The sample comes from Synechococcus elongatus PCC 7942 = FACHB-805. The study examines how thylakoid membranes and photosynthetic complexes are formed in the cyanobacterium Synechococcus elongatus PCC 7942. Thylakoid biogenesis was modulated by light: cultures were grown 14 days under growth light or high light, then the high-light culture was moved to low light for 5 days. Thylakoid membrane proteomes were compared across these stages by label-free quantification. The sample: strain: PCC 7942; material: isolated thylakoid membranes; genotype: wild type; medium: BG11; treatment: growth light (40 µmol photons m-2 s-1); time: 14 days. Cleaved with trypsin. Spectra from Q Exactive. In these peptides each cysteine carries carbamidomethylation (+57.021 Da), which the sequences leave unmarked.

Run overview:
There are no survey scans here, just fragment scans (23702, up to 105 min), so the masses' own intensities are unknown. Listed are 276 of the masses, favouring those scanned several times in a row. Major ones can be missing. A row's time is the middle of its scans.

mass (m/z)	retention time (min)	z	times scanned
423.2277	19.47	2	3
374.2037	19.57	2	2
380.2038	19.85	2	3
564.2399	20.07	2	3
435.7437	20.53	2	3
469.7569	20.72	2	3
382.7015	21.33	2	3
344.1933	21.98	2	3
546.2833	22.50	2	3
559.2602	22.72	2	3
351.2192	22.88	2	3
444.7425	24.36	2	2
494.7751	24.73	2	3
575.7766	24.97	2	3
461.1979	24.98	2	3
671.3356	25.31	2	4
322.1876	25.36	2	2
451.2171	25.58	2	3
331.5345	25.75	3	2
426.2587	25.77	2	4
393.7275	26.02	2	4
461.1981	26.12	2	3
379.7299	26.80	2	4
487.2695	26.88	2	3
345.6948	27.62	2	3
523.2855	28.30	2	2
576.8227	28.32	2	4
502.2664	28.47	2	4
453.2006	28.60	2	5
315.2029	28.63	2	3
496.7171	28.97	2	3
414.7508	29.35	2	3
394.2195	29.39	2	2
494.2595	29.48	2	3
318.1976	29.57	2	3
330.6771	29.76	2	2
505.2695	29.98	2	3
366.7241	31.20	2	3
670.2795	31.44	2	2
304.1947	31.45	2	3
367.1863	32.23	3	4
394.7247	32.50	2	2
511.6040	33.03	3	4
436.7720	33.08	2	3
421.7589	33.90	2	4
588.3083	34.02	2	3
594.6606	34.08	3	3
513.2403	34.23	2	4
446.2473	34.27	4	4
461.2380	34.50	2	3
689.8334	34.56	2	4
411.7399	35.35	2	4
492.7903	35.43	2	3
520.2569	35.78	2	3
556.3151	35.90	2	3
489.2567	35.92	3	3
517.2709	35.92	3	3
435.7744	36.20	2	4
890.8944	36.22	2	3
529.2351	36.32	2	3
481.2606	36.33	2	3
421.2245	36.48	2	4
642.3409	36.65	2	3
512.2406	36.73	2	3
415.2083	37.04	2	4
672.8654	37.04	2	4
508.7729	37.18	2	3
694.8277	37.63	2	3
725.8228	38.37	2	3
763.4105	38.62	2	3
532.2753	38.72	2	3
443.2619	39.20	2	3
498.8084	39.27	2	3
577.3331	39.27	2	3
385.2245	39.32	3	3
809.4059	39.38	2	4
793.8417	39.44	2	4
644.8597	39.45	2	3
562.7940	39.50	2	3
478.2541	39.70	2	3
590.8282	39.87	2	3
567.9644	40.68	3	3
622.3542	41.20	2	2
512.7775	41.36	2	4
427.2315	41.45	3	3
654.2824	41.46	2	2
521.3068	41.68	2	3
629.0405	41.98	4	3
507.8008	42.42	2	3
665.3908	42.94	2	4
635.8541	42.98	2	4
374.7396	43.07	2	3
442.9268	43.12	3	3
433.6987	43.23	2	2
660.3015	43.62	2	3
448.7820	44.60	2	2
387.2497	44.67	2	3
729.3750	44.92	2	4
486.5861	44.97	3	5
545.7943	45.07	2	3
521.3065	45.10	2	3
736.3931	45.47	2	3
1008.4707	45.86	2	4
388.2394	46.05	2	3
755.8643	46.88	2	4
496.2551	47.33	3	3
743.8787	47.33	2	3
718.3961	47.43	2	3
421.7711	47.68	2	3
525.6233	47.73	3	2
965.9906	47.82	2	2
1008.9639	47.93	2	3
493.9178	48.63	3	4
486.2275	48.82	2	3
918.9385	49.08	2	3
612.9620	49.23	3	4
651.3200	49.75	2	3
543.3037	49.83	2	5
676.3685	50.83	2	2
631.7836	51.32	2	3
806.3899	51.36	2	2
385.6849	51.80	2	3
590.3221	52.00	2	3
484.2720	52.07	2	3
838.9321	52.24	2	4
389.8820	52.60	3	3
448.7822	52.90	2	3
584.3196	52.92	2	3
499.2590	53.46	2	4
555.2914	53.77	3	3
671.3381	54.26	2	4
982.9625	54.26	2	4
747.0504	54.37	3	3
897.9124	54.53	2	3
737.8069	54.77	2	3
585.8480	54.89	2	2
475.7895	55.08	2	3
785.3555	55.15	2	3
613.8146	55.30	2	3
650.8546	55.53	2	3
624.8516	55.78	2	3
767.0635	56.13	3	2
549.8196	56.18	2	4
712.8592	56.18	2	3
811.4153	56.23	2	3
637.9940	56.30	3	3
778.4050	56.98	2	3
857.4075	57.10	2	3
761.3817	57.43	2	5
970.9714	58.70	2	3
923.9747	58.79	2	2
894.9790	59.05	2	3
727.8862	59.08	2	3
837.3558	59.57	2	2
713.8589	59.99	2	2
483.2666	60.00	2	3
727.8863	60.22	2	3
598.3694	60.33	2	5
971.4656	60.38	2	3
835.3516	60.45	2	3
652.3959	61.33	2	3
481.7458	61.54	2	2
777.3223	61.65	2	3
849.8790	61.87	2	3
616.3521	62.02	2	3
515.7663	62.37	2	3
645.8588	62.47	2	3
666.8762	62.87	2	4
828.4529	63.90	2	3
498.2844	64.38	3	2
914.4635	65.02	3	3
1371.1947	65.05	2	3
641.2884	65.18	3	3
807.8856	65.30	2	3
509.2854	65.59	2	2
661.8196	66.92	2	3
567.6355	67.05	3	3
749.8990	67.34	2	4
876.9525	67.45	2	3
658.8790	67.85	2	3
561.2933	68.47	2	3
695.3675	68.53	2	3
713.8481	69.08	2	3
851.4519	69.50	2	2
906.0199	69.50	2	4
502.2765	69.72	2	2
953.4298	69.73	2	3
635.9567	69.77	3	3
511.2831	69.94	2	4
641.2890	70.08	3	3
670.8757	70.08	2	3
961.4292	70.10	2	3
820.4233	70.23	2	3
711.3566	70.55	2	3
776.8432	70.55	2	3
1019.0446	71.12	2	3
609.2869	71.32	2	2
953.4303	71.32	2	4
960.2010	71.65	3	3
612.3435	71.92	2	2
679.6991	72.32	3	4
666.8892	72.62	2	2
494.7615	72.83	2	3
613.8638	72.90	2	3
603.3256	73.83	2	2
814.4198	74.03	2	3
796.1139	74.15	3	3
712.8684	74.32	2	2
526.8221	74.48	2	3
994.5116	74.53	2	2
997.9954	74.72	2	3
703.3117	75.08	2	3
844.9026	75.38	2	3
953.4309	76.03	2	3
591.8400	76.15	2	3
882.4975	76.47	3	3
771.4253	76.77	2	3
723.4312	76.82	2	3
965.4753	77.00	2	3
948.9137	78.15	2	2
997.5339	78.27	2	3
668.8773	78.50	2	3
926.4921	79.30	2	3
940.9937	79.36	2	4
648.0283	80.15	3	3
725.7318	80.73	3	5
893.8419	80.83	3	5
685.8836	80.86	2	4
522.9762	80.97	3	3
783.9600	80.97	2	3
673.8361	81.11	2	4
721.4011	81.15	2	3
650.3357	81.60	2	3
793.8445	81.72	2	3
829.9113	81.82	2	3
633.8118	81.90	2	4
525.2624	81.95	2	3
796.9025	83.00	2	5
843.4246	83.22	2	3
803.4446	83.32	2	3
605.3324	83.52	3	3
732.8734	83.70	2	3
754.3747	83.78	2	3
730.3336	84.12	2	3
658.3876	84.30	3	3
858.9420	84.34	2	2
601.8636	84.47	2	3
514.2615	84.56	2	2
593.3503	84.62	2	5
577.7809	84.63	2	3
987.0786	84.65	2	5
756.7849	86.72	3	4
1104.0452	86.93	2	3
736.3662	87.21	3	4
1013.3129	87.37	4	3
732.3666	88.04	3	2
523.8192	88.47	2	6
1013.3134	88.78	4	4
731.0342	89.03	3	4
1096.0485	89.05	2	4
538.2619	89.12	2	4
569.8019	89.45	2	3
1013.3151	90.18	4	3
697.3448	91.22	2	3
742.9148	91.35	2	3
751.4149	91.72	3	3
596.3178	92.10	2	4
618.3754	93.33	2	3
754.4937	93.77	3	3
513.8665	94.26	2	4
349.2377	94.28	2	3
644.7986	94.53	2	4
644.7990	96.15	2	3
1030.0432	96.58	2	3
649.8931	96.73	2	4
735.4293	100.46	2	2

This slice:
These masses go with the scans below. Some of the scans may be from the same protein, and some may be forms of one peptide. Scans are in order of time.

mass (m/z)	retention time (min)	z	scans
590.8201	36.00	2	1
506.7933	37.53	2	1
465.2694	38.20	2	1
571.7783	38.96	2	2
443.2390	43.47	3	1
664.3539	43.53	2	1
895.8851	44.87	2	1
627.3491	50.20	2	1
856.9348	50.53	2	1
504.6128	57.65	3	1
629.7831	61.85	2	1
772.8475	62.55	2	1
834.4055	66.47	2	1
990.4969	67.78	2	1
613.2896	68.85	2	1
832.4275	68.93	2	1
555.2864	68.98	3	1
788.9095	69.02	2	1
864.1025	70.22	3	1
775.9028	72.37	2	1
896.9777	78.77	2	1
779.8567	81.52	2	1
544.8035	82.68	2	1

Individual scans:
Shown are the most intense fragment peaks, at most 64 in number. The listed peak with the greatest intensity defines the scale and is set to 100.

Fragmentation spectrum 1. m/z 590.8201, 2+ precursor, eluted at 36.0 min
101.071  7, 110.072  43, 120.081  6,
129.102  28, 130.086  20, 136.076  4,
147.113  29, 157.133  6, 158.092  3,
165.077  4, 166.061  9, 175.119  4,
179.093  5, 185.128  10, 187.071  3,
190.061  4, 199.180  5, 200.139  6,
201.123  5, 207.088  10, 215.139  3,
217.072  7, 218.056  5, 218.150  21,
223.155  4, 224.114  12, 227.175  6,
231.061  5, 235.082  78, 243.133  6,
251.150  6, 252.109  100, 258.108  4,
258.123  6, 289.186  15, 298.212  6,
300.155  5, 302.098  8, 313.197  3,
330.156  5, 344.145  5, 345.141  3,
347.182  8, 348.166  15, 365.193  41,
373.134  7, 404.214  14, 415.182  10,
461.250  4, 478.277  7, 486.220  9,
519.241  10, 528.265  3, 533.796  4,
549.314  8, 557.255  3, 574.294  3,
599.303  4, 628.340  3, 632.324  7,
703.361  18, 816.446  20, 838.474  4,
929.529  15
Hits: {"NHLIALDDAAK": 0.99}
From: Photosystem II protein PsbQ (Synpcc7942_1678, Q31ML1)
Fragment assignments:
110.072 H immonium
129.102 y1-18
130.086 y1-17
147.113 y1
157.133 IA-28 internal
185.128 IA internal
187.071 DA internal
199.180 LI-28 internal
200.139 y2-18
201.123 y2-17
218.150 y2
223.155 HL-28 internal
224.114 a2
227.175 LI internal
231.061 DD internal
235.082 b2-17
251.150 HL internal
252.109 b2
258.108 DAA internal
289.186 y3
298.212 LIA internal
300.155 ALD internal
302.098 DDA internal
344.145 LDD internal
347.182 b3-18
348.166 b3-17
365.193 b3
373.134 DDAA internal
404.214 y4
415.182 ALDD internal
461.250 b4-17
478.277 b4
519.241 y5
533.796 y10^2+
549.314 b5
632.324 y6
703.361 y7
816.446 y8
929.529 y9

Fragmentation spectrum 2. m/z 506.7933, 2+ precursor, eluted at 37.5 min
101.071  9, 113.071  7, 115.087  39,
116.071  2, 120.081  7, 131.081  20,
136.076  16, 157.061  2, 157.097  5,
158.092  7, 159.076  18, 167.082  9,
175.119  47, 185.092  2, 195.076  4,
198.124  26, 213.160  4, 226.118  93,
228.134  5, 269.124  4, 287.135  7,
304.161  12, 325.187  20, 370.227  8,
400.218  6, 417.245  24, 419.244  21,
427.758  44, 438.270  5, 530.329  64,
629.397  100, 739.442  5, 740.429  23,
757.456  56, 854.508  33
Hits: {"ASPQVLLER": 0.99}
From: Uncharacterized protein (Synpcc7942_0575, Q31QR2)
Fragment assignments:
101.071 Q immonium
131.081 a2
157.097 SP-28 internal
158.092 y1-17
159.076 b2
167.082 SP-18 internal
175.119 y1
185.092 SP internal
198.124 PQ-28 internal
213.160 VL internal
226.118 PQ internal
228.134 a3
287.135 y2-17
304.161 y2
325.187 PQV internal
370.227 y6-18^2+
400.218 y3-17
417.245 y3
419.244 y7-17^2+
427.758 y7^2+
438.270 PQVL internal
530.329 y4
629.397 y5
739.442 y6-18
740.429 y6-17
757.456 y6
854.508 y7

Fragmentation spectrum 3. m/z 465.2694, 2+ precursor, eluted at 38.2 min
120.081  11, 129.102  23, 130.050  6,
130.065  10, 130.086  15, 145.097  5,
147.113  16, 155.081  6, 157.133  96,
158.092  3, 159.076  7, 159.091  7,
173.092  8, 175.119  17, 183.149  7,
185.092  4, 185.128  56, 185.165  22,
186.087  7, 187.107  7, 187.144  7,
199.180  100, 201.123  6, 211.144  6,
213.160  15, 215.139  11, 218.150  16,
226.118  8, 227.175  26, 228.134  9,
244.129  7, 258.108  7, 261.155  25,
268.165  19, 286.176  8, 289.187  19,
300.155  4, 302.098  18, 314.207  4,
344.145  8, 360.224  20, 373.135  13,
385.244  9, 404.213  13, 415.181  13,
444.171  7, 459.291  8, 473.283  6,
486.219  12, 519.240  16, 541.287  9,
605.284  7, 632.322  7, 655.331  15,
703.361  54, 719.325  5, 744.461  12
Compared with scan 1, the neutral mass is about 251.10 Da lighter. Shared peaks include that scan's y1, y2, y3, y4, y5, y6 and y7. Moved by the same mass: that scan's b4 to 227.175 (b2 here).
Hits: {"LIALDDAAK": 0.99}
From: Photosystem II protein PsbQ (Synpcc7942_1678, Q31ML1)
Fragment assignments:
129.102 y1-18
130.086 y1-17
147.113 y1
199.180 a2
201.123 y2-17
218.150 y2
227.175 b2
258.108 DAA internal
289.187 y3
300.155 ALD internal
302.098 DDA internal
344.145 LDD internal
373.135 DDAA internal
404.213 y4
415.181 ALDD internal
519.240 y5
632.322 y6
703.361 y7

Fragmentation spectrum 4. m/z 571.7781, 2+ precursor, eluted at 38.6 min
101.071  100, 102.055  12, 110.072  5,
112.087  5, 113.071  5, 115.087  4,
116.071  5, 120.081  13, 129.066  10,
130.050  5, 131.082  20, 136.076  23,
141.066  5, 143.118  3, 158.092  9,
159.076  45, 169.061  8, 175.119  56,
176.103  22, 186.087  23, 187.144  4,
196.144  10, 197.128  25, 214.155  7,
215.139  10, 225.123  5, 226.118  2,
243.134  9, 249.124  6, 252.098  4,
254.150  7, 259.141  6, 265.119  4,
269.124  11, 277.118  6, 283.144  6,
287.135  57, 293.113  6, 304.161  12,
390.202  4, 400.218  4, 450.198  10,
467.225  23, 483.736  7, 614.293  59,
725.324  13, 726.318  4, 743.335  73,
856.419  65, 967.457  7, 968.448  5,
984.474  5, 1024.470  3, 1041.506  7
Hits: {"TGQIEFYER": 0.99}
From: Uncharacterized protein (Synpcc7942_0575, Q31QR2)
Fragment assignments:
101.071 Q immonium
102.055 E immonium
112.087 R-17 immonium
120.081 F immonium
131.082 a2
136.076 Y immonium
141.066 b2-18
158.092 y1-17
159.076 b2
175.119 y1
186.087 GQ internal
215.139 IE-28 internal
225.123 IE-18 internal
243.134 IE internal
249.124 EF-28 internal
259.141 a3
265.119 YE-28 internal
269.124 b3-18
277.118 EF internal
287.135 b3
293.113 YE internal
304.161 y2
390.202 IEF internal
400.218 b4
450.198 y3-17
467.225 y3
483.736 y7-18^2+
614.293 y4
725.324 y5-18
743.335 y5
856.419 y6
967.457 y7-17
984.474 y7
1024.470 y8-17
1041.506 y8

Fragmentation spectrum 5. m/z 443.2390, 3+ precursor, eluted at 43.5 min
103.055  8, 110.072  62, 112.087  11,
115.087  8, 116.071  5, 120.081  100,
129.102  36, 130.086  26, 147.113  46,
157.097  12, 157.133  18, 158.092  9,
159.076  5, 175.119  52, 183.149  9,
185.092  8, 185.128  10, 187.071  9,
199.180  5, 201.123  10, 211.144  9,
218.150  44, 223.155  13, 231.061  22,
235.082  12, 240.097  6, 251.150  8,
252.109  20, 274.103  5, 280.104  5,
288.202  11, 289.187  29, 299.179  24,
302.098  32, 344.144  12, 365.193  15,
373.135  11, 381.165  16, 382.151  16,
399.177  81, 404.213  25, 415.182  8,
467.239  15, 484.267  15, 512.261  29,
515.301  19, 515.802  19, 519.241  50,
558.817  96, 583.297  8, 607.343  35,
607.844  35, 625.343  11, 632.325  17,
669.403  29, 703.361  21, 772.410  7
Against scan 1, the neutral mass is about 147.07 Da heavier. Recurring here: scan 1's y1, y2, y3, y4, y5, y6 and y7. Moved by the same mass: that scan's b2 to 399.177 (b3 here), b3 to 512.261 (b4 here), b4 to 625.343 (b5 here).
Hits: {"FNHLIALDDAAK": 0.99}
From: Photosystem II protein PsbQ (Synpcc7942_1678, Q31ML1)
Fragment assignments:
110.072 H immonium
120.081 F immonium
129.102 y1-18
130.086 y1-17
147.113 y1
157.133 IA-28 internal
159.076 DA-28 internal
185.128 IA internal
187.071 DA internal
201.123 y2-17
218.150 y2
223.155 HL-28 internal
231.061 DD internal
251.150 HL internal
252.109 NH internal
289.187 y3
302.098 DDA internal
344.144 LDD internal
365.193 NHL internal
373.135 DDAA internal
381.165 b3-18
382.151 b3-17
399.177 b3
404.213 y4
415.182 ALDD internal
484.267 a4
512.261 b4
519.241 y5
625.343 b5
632.325 y6
703.361 y7

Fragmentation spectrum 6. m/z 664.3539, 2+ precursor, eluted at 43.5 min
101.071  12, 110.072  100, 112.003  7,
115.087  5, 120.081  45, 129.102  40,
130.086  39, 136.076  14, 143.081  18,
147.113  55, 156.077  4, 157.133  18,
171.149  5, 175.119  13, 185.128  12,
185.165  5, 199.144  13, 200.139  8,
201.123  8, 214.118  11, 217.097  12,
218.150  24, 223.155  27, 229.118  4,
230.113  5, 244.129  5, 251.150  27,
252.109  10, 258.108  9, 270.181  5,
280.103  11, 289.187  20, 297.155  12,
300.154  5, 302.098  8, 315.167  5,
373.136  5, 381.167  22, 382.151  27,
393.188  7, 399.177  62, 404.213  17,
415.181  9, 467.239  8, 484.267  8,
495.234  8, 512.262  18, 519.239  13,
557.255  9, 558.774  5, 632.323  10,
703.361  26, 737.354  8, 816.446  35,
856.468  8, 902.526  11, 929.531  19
The same neutral mass as scan 5, in a different charge state and at about the same time. Recurring here: that scan's b4, y1, y2, y3, y4, y5, y6 and y7.
Hits: {"FNHLIALDDAAK": 0.99}
From: Photosystem II protein PsbQ (Synpcc7942_1678, Q31ML1)
Fragment assignments:
110.072 H immonium
115.087 AA-28 internal
120.081 F immonium
129.102 y1-18
130.086 y1-17
143.081 AA internal
147.113 y1
157.133 IA-28 internal
185.128 IA internal
200.139 y2-18
201.123 y2-17
218.150 y2
223.155 HL-28 internal
229.118 LD internal
251.150 HL internal
252.109 NH internal
258.108 DAA internal
289.187 y3
300.154 ALD internal
302.098 DDA internal
373.136 DDAA internal
381.167 b3-18
382.151 b3-17
399.177 b3
404.213 y4
415.181 ALDD internal
484.267 a4
495.234 b4-17
512.262 b4
519.239 y5
632.323 y6
703.361 y7
816.446 y8
929.531 y9

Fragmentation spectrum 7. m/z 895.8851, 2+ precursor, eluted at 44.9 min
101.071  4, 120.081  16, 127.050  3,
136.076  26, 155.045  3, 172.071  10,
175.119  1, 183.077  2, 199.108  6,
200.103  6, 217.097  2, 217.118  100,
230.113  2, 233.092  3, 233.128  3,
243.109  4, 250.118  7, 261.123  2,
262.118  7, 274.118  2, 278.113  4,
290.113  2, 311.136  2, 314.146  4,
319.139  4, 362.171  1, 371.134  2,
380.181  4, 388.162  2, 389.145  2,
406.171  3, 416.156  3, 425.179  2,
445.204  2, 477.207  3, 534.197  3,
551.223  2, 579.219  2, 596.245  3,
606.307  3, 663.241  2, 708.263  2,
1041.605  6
Hits: {"GNFNYEGSTQAQNYPT": 0.90}
From: Uncharacterized protein (Synpcc7942_0575, Q31QR2)
Fragment assignments:
101.071 Q immonium
120.081 F immonium
136.076 Y immonium
155.045 b2-17
172.071 b2
199.108 y2-18
200.103 QA internal
217.118 y2
230.113 TQ internal
233.128 YP-28 internal
243.109 QN internal
250.118 NY-28 internal
261.123 YP internal
262.118 NF internal
278.113 NY internal
314.146 AQN internal
319.139 b3
362.171 y3-18
380.181 y3
406.171 QNY internal
416.156 b4-17
425.179 FNY internal
477.207 AQNY internal
579.219 b5-17
596.245 b5
708.263 b6-17

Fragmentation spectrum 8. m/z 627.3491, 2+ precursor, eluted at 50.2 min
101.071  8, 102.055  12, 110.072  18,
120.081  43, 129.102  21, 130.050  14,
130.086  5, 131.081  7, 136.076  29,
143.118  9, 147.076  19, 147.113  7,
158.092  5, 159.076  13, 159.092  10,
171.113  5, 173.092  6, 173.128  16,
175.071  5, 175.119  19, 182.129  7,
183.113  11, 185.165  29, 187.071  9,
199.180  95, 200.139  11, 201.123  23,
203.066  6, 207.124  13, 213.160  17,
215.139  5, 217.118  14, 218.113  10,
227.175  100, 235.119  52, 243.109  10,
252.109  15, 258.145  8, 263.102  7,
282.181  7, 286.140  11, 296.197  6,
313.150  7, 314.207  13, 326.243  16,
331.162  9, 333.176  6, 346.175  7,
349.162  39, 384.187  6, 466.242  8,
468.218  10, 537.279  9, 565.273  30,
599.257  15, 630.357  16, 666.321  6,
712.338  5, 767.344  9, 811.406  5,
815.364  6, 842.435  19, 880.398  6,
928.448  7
Hits: {"LLVLSYPHNPT": 0.99}
From: Aminotransferase (Synpcc7942_1794, Q31M95)
Fragment assignments:
102.055 y1-18
110.072 H immonium
136.076 Y immonium
199.180 a2
217.118 y2
227.175 b2
313.150 y3-18
326.243 b3
331.162 y3
349.162 PHN internal
468.218 y4
565.273 y5
815.364 y7
928.448 y8

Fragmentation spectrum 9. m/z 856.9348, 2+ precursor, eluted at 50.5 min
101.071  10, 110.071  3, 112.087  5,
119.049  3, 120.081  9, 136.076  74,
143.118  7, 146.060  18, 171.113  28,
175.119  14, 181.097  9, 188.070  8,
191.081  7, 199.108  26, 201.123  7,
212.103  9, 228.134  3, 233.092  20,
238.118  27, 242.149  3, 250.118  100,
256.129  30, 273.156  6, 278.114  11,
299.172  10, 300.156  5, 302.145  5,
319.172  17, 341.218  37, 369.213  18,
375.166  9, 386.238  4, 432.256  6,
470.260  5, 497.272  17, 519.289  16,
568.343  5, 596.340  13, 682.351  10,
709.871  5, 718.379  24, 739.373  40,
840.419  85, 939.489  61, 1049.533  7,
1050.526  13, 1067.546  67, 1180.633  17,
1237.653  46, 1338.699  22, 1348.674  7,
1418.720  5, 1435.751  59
Hits: {"NYPTGLQVTGYSISGR": 0.99}
From: Uncharacterized protein (Synpcc7942_0575, Q31QR2)
Fragment assignments:
101.071 Q immonium
112.087 R-17 immonium
136.076 Y immonium
143.118 GL-28 internal
171.113 GL internal
175.119 y1
181.097 PT-18 internal
199.108 PT internal
201.123 VT internal
228.134 QV internal
238.118 PTG-18 internal
242.149 LQ internal
250.118 a2
256.129 PTG internal
278.114 b2
299.172 GLQ internal
302.145 y3-17
319.172 y3
341.218 LQV internal
369.213 PTGL internal
375.166 b3
432.256 y4
497.272 PTGLQ internal
519.289 y5
596.340 PTGLQV internal
682.351 y6
709.871 y14-17^2+
718.379 y14^2+
739.373 y7
840.419 y8
939.489 y9
1049.533 y10-18
1050.526 y10-17
1067.546 y10
1180.633 y11
1237.653 y12
1338.699 y13
1418.720 y14-17
1435.751 y14

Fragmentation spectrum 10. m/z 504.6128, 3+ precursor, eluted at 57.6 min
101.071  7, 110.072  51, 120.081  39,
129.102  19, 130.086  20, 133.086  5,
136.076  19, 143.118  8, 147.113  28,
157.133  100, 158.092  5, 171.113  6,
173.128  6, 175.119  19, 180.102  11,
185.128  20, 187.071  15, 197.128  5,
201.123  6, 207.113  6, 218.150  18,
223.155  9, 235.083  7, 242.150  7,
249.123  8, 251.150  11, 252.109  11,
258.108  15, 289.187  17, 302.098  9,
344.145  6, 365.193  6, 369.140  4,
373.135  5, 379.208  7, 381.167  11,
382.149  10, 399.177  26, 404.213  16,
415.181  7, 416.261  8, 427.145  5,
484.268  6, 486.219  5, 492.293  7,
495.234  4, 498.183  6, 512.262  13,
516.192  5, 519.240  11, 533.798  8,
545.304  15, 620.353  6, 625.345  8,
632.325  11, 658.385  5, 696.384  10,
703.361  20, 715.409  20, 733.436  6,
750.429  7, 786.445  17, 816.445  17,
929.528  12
Compared with scan 5, this peptide measures about 184.12 Da heavier. Recurring here: scan 5's y1, y2, y3, y4, y5, y6 and y7. Shifted by that mass: scan 5's b4 to 696.384 (b6 here).
Hits: {"ALFNHLIALDDAAK": 0.99}
From: Photosystem II protein PsbQ (Synpcc7942_1678, Q31ML1)
Fragment assignments:
110.072 H immonium
120.081 F immonium
129.102 y1-18
130.086 y1-17
147.113 y1
157.133 a2
185.128 b2
187.071 DA internal
201.123 y2-17
218.150 y2
223.155 HL-28 internal
251.150 HL internal
252.109 NH internal
258.108 DAA internal
289.187 y3
302.098 DDA internal
344.145 LDD internal
365.193 NHL internal
373.135 DDAA internal
399.177 FNH internal
404.213 y4
415.181 ALDD internal
512.262 LFNH internal
519.240 y5
533.798 y10^2+
632.325 y6
696.384 b6
703.361 y7
816.445 y8
929.528 y9

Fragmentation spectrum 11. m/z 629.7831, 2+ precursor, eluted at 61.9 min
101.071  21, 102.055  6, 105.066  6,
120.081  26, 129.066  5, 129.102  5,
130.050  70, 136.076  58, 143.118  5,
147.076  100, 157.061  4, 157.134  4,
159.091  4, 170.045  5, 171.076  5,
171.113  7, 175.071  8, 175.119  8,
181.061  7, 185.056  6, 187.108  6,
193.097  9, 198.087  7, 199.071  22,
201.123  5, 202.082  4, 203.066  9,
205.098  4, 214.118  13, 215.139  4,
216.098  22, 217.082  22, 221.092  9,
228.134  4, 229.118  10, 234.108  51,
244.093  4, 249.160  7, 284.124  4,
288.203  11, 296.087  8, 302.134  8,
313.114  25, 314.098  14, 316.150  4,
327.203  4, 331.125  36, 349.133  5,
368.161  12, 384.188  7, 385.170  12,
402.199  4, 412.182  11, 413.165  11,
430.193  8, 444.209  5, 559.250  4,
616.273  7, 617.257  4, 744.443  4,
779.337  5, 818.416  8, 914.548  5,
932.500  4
Hits: {"QSDVFGYIDSQ": 0.99}
From: Uncharacterized protein (Synpcc7942_0575, Q31QR2)
Fragment assignments:
101.071 a1
120.081 F immonium
129.066 y1-18
130.050 y1-17
136.076 Y immonium
147.076 y1
175.071 SD-28 internal
185.056 SD-18 internal
193.097 GY-28 internal
198.087 b2-18
199.071 b2-17
201.123 ID-28 internal
203.066 SD internal
205.098 FG internal
216.098 b2
217.082 y2-17
221.092 GY internal
229.118 ID internal
234.108 y2
284.124 SDV-18 internal
302.134 SDV internal
313.114 b3-18
314.098 b3-17
316.150 IDS internal
331.125 b3
349.133 y3
368.161 FGY internal
402.199 a4
412.182 b4-18
413.165 b4-17
430.193 b4
444.209 y4-18
559.250 b5-18
616.273 b6-18
617.257 b6-17
779.337 b7-18

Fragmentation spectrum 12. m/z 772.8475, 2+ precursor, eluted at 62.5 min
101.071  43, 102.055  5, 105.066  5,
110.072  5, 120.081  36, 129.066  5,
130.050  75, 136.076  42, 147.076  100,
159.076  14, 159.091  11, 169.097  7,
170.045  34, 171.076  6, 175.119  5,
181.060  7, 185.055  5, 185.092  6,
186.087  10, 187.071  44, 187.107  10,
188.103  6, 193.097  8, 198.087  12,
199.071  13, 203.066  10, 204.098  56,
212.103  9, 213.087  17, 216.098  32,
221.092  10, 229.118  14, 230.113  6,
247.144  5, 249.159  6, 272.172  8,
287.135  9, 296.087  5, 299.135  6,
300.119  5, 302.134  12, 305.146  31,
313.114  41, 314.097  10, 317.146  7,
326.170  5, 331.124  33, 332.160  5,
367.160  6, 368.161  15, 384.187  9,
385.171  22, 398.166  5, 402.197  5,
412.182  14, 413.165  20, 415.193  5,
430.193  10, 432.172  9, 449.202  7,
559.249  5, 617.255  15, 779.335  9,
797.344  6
Compared with scan 11, this peptide measures about 286.13 Da heavier. The peaks in common include scan 11's b2, b3, b4 and y1.
Hits: {"QSDVFGYIDSQTGQ": 0.99}
From: Uncharacterized protein (Synpcc7942_0575, Q31QR2)
Fragment assignments:
101.071 a1
120.081 F immonium
129.066 y1-18
130.050 y1-17
136.076 Y immonium
147.076 y1
159.076 TG internal
185.055 SD-18 internal
186.087 y2-18
187.071 y2-17
188.103 a2
193.097 GY-28 internal
198.087 b2-18
199.071 b2-17
203.066 SD internal
204.098 y2
212.103 QT-18 internal
216.098 b2
221.092 GY internal
229.118 ID internal
230.113 QT internal
247.144 VF internal
287.135 y3-18
299.135 SQT-18 internal
302.134 SDV internal
305.146 y3
313.114 b3-18
314.097 b3-17
317.146 SQT internal
331.124 b3
368.161 FGY internal
402.197 a4
412.182 b4-18
413.165 b4-17
415.193 y4-18
430.193 b4
432.172 DSQT internal
449.202 SDVF internal
559.249 b5-18
617.255 b6-17
779.335 b7-18
797.344 b7

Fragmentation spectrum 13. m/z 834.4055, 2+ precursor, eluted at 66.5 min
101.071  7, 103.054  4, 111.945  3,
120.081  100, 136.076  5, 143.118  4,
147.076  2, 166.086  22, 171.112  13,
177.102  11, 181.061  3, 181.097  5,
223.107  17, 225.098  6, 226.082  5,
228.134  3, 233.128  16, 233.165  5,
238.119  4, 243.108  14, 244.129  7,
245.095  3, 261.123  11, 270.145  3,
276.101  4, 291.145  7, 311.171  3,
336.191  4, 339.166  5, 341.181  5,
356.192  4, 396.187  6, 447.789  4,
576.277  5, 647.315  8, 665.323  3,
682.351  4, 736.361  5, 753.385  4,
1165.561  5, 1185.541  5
Hits: {"QNLGPTAASSSGGGFIGF": 0.90}
From: Uncharacterized protein (Synpcc7942_0575, Q31QR2)
Fragment assignments:
101.071 a1
120.081 F immonium
143.118 LG-28 internal
166.086 y1
171.112 LG internal
223.107 y2
225.098 b2-18
226.082 b2-17
228.134 NL internal
243.108 b2
244.129 TAA internal
270.145 PTA internal
336.191 y3
339.166 b3-17
341.181 PTAA internal
356.192 b3
396.187 b4-17
665.323 b7-17
682.351 b7
736.361 b8-17
753.385 b8
1185.541 b14

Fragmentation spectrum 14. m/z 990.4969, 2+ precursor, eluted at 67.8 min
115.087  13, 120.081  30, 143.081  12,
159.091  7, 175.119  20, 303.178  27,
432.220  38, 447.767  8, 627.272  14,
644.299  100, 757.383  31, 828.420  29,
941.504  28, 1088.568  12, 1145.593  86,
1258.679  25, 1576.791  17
Hits: {"AASSSGGGFIGFLALPDEQR": 0.99}
From: Uncharacterized protein (Synpcc7942_0575, Q31QR2)
Fragment assignments:
115.087 a2
120.081 F immonium
143.081 b2
175.119 y1
303.178 y2
432.220 y3
627.272 y5-17
644.299 y5
757.383 y6
828.420 y7
941.504 y8
1088.568 y9
1145.593 y10
1258.679 y11

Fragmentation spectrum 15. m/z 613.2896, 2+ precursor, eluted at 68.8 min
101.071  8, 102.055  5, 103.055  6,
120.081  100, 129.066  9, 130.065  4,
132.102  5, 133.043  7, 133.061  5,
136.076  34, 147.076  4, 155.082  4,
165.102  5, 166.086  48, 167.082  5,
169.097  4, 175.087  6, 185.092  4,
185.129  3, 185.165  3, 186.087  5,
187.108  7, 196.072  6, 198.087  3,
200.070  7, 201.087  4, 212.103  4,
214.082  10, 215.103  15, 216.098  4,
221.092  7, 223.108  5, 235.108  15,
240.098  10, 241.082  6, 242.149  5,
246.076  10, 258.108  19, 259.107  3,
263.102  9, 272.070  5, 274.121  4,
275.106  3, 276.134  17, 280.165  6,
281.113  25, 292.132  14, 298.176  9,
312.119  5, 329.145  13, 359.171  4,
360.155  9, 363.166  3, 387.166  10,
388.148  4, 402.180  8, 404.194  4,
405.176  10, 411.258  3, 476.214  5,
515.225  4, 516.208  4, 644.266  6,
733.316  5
Hits: {"EQFQEAIVDF": 0.99}
From: Photosystem II protein PsbQ (Synpcc7942_1678, Q31ML1)
Fragment assignments:
101.071 Q immonium
102.055 a1
120.081 F immonium
166.086 y1
185.129 AI internal
187.108 VD-28 internal
201.087 EA internal
215.103 VD internal
240.098 b2-18
241.082 b2-17
258.108 b2
263.102 y2-18
276.134 QF internal
281.113 y2
329.145 QEA internal
387.166 b3-18
388.148 b3-17
404.194 QFQ internal
405.176 b3
476.214 FQEA internal
515.225 b4-18
516.208 b4-17
644.266 b5-18
733.316 b6

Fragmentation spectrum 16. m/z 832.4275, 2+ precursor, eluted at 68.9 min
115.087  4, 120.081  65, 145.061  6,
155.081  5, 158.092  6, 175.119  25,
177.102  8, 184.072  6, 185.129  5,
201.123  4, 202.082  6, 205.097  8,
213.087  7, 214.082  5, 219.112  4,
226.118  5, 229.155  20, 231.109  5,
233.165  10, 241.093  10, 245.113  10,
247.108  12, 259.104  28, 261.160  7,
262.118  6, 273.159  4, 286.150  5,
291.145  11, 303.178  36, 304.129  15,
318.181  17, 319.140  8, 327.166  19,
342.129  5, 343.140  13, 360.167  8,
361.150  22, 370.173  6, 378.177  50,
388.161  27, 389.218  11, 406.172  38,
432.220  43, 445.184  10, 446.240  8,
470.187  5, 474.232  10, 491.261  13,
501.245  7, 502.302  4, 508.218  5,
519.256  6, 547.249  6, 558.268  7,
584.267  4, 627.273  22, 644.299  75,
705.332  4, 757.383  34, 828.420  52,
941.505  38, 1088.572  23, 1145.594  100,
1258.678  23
Against scan 14, this peptide measures about 316.14 Da lighter. Shared peaks include that scan's y3, y5, y6, y7, y8, y9, y10 and y11.
Hits: {"SGGGFIGFLALPDEQR": 0.99}
From: Uncharacterized protein (Synpcc7942_0575, Q31QR2)
Fragment assignments:
120.081 F immonium
145.061 b2
158.092 y1-17
175.119 y1
177.102 GF-28 internal
184.072 b3-18
185.129 LA internal
202.082 b3
205.097 GF internal
213.087 PD internal
231.109 a4
233.165 FI-28 internal
241.093 b4-18
259.104 b4
261.160 FI internal
262.118 GGF internal
286.150 y2-17
303.178 y2
318.181 GFI internal
319.140 GGGF internal
342.129 PDE internal
378.177 a5
388.161 b5-18
389.218 GFLA internal
406.172 b5
432.220 y3
470.187 PDEQ internal
491.261 a6
501.245 b6-18
519.256 b6
547.249 y4
558.268 b7-18
627.273 y5-17
644.299 y5
705.332 b8-18
757.383 y6
828.420 y7
941.505 y8
1088.572 y9
1145.594 y10
1258.678 y11

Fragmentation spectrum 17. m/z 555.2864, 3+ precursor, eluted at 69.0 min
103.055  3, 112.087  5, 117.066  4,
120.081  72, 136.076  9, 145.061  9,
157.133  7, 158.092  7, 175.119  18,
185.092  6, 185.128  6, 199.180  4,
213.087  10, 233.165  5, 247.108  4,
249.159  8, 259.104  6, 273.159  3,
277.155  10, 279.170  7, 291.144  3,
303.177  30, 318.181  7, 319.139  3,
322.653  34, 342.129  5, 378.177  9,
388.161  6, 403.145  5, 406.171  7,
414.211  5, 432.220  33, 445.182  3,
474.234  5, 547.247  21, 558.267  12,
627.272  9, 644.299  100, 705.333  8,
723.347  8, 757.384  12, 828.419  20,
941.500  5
The same neutral mass as scan 16, at another charge and at about the same time. Recurring here: scan 16's y1, y2, y3, y4, y5, y6, y7 and y8.
Hits: {"SGGGFIGFLALPDEQR": 0.99}
From: Uncharacterized protein (Synpcc7942_0575, Q31QR2)
Fragment assignments:
112.087 R-17 immonium
117.066 a2
120.081 F immonium
145.061 b2
157.133 LA-28 internal
158.092 y1-17
175.119 y1
185.092 PD-28 internal
185.128 LA internal
213.087 PD internal
259.104 b4
303.177 y2
318.181 GFI internal
319.139 GGGF internal
322.653 y5^2+
342.129 PDE internal
378.177 a5
388.161 b5-18
406.171 b5
414.211 y3-18
432.220 y3
547.247 y4
558.267 b7-18
627.272 y5-17
644.299 y5
705.333 b8-18
723.347 b8
757.384 y6
828.419 y7
941.500 y8

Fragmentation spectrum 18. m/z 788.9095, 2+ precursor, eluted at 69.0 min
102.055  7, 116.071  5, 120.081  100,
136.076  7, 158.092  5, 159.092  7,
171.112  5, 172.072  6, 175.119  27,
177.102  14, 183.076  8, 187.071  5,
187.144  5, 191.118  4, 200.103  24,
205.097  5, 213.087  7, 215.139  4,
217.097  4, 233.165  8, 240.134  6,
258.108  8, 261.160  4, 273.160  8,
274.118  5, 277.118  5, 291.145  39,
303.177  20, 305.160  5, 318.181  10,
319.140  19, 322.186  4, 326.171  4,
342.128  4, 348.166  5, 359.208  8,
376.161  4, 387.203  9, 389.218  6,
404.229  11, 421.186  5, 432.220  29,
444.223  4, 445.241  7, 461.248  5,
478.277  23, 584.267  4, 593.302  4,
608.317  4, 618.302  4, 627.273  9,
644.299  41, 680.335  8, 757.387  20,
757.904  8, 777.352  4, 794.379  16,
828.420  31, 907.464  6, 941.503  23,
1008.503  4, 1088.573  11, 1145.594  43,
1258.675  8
Compared with scan 17, this peptide measures about 87.03 Da lighter. The peaks in common include that scan's y1, y2, y5, y6, y7 and y8. Shifted by that mass: scan 17's b4 to 172.072 (b3 here), b5 to 319.140 (b4 here).
Hits: {"GGGFIGFLALPDEQR": 0.99}
From: Uncharacterized protein (Synpcc7942_0575, Q31QR2)
Fragment assignments:
102.055 E immonium
120.081 F immonium
158.092 y1-17
171.112 IG internal
172.072 b3
175.119 y1
177.102 GF-28 internal
205.097 GF internal
213.087 PD internal
233.165 FI-28 internal
258.108 EQ internal
261.160 FI internal
291.145 a4
303.177 y2
318.181 GFI internal
319.140 b4
326.171 LPD internal
342.128 PDE internal
389.218 GFLA internal
404.229 a5
432.220 b5
618.302 b7-18
627.273 y5-17
644.299 y5
757.387 y6
828.420 y7
941.503 y8
1088.573 y9
1145.594 b12
1258.675 y11

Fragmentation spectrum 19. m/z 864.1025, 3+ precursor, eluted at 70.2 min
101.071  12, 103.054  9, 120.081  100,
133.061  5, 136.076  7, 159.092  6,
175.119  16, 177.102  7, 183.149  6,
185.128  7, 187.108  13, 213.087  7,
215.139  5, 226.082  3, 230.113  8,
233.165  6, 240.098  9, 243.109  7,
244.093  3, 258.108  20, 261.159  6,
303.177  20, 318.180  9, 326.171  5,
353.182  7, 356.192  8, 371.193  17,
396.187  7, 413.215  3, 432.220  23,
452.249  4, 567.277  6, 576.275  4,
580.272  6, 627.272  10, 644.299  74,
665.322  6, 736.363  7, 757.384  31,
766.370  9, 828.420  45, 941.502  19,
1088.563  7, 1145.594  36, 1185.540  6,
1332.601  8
Against scan 14, this peptide measures about 610.31 Da heavier. Shared peaks include scan 14's y2, y3, y5, y6, y7, y8, y9 and y10.
Hits: {"QNLGPTAASSSGGGFIGFLALPDEQR": 0.99}
From: Uncharacterized protein (Synpcc7942_0575, Q31QR2)
Fragment assignments:
101.071 a1
120.081 F immonium
175.119 y1
185.128 LA internal
213.087 PD internal
226.082 b2-17
230.113 AAS internal
233.165 FI-28 internal
240.098 EQ-18 internal
243.109 b2
258.108 EQ internal
261.159 FI internal
303.177 y2
318.180 GFI internal
326.171 LPD internal
356.192 b3
396.187 b4-17
413.215 b4
432.220 y3
627.272 y5-17
644.299 y5
665.322 b7-17
736.363 b8-17
757.384 y6
828.420 y7
941.502 y8
1088.563 y9
1145.594 y10
1185.540 b14

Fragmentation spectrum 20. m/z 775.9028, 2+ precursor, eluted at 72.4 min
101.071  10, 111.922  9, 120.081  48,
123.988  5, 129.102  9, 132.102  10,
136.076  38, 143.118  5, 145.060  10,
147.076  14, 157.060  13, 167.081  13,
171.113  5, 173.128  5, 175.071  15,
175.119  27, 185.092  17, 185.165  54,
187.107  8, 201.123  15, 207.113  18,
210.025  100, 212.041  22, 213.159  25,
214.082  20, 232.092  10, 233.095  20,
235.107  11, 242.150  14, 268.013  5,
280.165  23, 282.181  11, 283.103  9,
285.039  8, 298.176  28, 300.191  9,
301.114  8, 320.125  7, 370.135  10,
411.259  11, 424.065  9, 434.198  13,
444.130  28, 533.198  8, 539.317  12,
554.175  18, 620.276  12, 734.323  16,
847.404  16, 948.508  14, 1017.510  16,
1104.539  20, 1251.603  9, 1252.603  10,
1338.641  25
Hits: {"VLSFSGLLNWGSDR": 0.99}
From: Uncharacterized protein (Synpcc7942_0575, Q31QR2)
Fragment assignments:
120.081 F immonium
175.119 y1
185.165 a2
213.159 b2
282.181 b3-18
300.191 b3
434.198 y4
620.276 y5
734.323 y6
847.404 y7
1017.510 y9
1104.539 y10
1251.603 y11
1252.603 y11 13C
1338.641 y12

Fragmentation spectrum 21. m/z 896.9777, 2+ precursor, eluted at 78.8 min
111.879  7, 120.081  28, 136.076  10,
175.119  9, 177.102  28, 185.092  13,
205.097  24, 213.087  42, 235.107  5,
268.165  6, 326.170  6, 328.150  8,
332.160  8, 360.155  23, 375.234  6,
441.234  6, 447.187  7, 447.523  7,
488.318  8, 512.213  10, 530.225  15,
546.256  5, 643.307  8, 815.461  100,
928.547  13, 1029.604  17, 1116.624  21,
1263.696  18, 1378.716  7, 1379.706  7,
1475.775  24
Hits: {"GFLPDFSTIPTEILSR": 0.99}
From: Aminotransferase (Synpcc7942_1794, Q31M95)
Fragment assignments:
120.081 F immonium
175.119 y1
177.102 a2
185.092 PD-28 internal
205.097 b2
213.087 PD internal
235.107 FS internal
326.170 LPD internal
328.150 PTE internal
360.155 PDF internal
375.234 y3
441.234 IPTE internal
447.187 PDFS internal
488.318 y4
815.461 y7
928.547 y8
1116.624 y10
1263.696 y11
1378.716 y12
1475.775 y13

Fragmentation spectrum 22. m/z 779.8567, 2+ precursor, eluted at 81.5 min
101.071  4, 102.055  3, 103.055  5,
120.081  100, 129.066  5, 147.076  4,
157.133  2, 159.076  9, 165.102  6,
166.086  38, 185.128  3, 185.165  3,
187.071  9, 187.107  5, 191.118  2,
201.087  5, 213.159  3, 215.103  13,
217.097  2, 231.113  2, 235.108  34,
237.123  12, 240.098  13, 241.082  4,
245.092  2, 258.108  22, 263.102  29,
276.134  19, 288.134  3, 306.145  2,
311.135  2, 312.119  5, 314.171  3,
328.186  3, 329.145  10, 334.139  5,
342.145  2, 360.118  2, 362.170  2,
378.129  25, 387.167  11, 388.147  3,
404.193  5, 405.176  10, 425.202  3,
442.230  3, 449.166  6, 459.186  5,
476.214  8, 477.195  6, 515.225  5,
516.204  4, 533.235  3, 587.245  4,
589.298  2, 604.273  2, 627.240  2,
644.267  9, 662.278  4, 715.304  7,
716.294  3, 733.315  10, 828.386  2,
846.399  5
Compared with scan 15, this peptide measures about 333.13 Da heavier. The peaks in common include that scan's b2, b3, b6 and y1.
Hits: {"EQFQEAIVDFDAF": 0.99}
From: Photosystem II protein PsbQ (Synpcc7942_1678, Q31ML1)
Fragment assignments:
101.071 Q immonium
102.055 a1
120.081 F immonium
157.133 AI-28 internal
159.076 DA-28 internal
166.086 y1
185.128 AI internal
185.165 IV-28 internal
187.071 DA internal
187.107 VD-28 internal
201.087 EA internal
213.159 IV internal
215.103 VD internal
235.108 DF-28 internal
237.123 y2
240.098 b2-18
241.082 b2-17
258.108 b2
263.102 DF internal
276.134 QF internal
311.135 QEA-18 internal
314.171 EAI internal
328.186 IVD internal
329.145 QEA internal
334.139 y3-18
362.170 VDF internal
378.129 DFD internal
387.167 b3-18
388.147 b3-17
404.193 QFQ internal
405.176 b3
442.230 QEAI internal
449.166 DFDA internal
476.214 FQEA internal
477.195 VDFD internal
515.225 b4-18
516.204 b4-17
533.235 b4
644.267 b5-18
662.278 b5
715.304 b6-18
716.294 b6-17
733.315 b6
828.386 b7-18
846.399 b7

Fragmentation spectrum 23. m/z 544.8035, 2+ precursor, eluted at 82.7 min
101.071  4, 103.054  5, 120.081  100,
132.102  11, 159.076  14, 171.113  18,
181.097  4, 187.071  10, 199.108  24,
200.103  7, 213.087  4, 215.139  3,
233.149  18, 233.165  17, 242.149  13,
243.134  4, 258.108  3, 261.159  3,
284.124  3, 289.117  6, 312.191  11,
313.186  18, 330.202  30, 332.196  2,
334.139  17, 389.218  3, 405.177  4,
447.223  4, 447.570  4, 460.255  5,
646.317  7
Hits: {"DAFLQAIPTL": 0.99}
From: Photosystem II protein PsbQ (Synpcc7942_1678, Q31ML1)
Fragment assignments:
101.071 Q immonium
120.081 F immonium
132.102 y1
159.076 a2
171.113 PT-28 internal
181.097 PT-18 internal
187.071 b2
199.108 PT internal
200.103 QA internal
215.139 y2-18
233.149 y2
233.165 FL-28 internal
242.149 LQ internal
261.159 FL internal
312.191 y3-18
313.186 LQA internal
330.202 y3
332.196 AFL internal
334.139 b3
389.218 FLQ internal
447.223 b4
460.255 AFLQ internal
646.317 b6

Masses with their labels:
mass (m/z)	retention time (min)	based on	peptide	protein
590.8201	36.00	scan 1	NHLIALDDAAK	Photosystem II protein PsbQ (Q31ML1)
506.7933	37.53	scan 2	ASPQVLLER	Uncharacterized protein (Q31QR2)
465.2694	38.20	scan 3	LIALDDAAK	Photosystem II protein PsbQ (Q31ML1)
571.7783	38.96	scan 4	TGQIEFYER	Uncharacterized protein (Q31QR2)
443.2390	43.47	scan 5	FNHLIALDDAAK	Photosystem II protein PsbQ (Q31ML1)
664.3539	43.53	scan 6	FNHLIALDDAAK	Photosystem II protein PsbQ (Q31ML1)
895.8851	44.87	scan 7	GNFNYEGSTQAQNYPT	Uncharacterized protein (Q31QR2)
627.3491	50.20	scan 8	LLVLSYPHNPT	Aminotransferase (Q31M95)
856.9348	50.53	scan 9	NYPTGLQVTGYSISGR	Uncharacterized protein (Q31QR2)
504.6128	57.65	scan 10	ALFNHLIALDDAAK	Photosystem II protein PsbQ (Q31ML1)
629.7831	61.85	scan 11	QSDVFGYIDSQ	Uncharacterized protein (Q31QR2)
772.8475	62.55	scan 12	QSDVFGYIDSQTGQ	Uncharacterized protein (Q31QR2)
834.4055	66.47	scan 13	QNLGPTAASSSGGGFIGF	Uncharacterized protein (Q31QR2)
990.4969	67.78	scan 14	AASSSGGGFIGFLALPDEQR	Uncharacterized protein (Q31QR2)
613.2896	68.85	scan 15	EQFQEAIVDF	Photosystem II protein PsbQ (Q31ML1)
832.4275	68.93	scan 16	SGGGFIGFLALPDEQR	Uncharacterized protein (Q31QR2)
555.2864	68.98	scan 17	SGGGFIGFLALPDEQR	Uncharacterized protein (Q31QR2)
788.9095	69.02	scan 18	GGGFIGFLALPDEQR	Uncharacterized protein (Q31QR2)
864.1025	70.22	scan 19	QNLGPTAASSSGGGFIGFLALPDEQR	Uncharacterized protein (Q31QR2)
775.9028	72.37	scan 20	VLSFSGLLNWGSDR	Uncharacterized protein (Q31QR2)
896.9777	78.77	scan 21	GFLPDFSTIPTEILSR	Aminotransferase (Q31M95)
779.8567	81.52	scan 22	EQFQEAIVDFDAF	Photosystem II protein PsbQ (Q31ML1)
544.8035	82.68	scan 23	DAFLQAIPTL	Photosystem II protein PsbQ (Q31ML1)

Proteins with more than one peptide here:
- Scans 1, 3, 5, 6, 10, 15, 22 and 23: 7 peptides of Photosystem II protein PsbQ (Synpcc7942_1678, Q31ML1). These scans cover residues 139-152 and 161-180 of its 180 residues.
- Scans 2, 4, 7, 9, 11, 12, 13, 14, 16, 17, 18, 19 and 20: 12 peptides of Uncharacterized protein (Synpcc7942_0575, Q31QR2). These scans cover residues 54-62 and 69-156 of its 187 residues.
- Scans 8 and 21: 2 peptides of Aminotransferase (Synpcc7942_1794, Q31M95). These scans cover residues 153-168 and 171-181 of its 392 residues.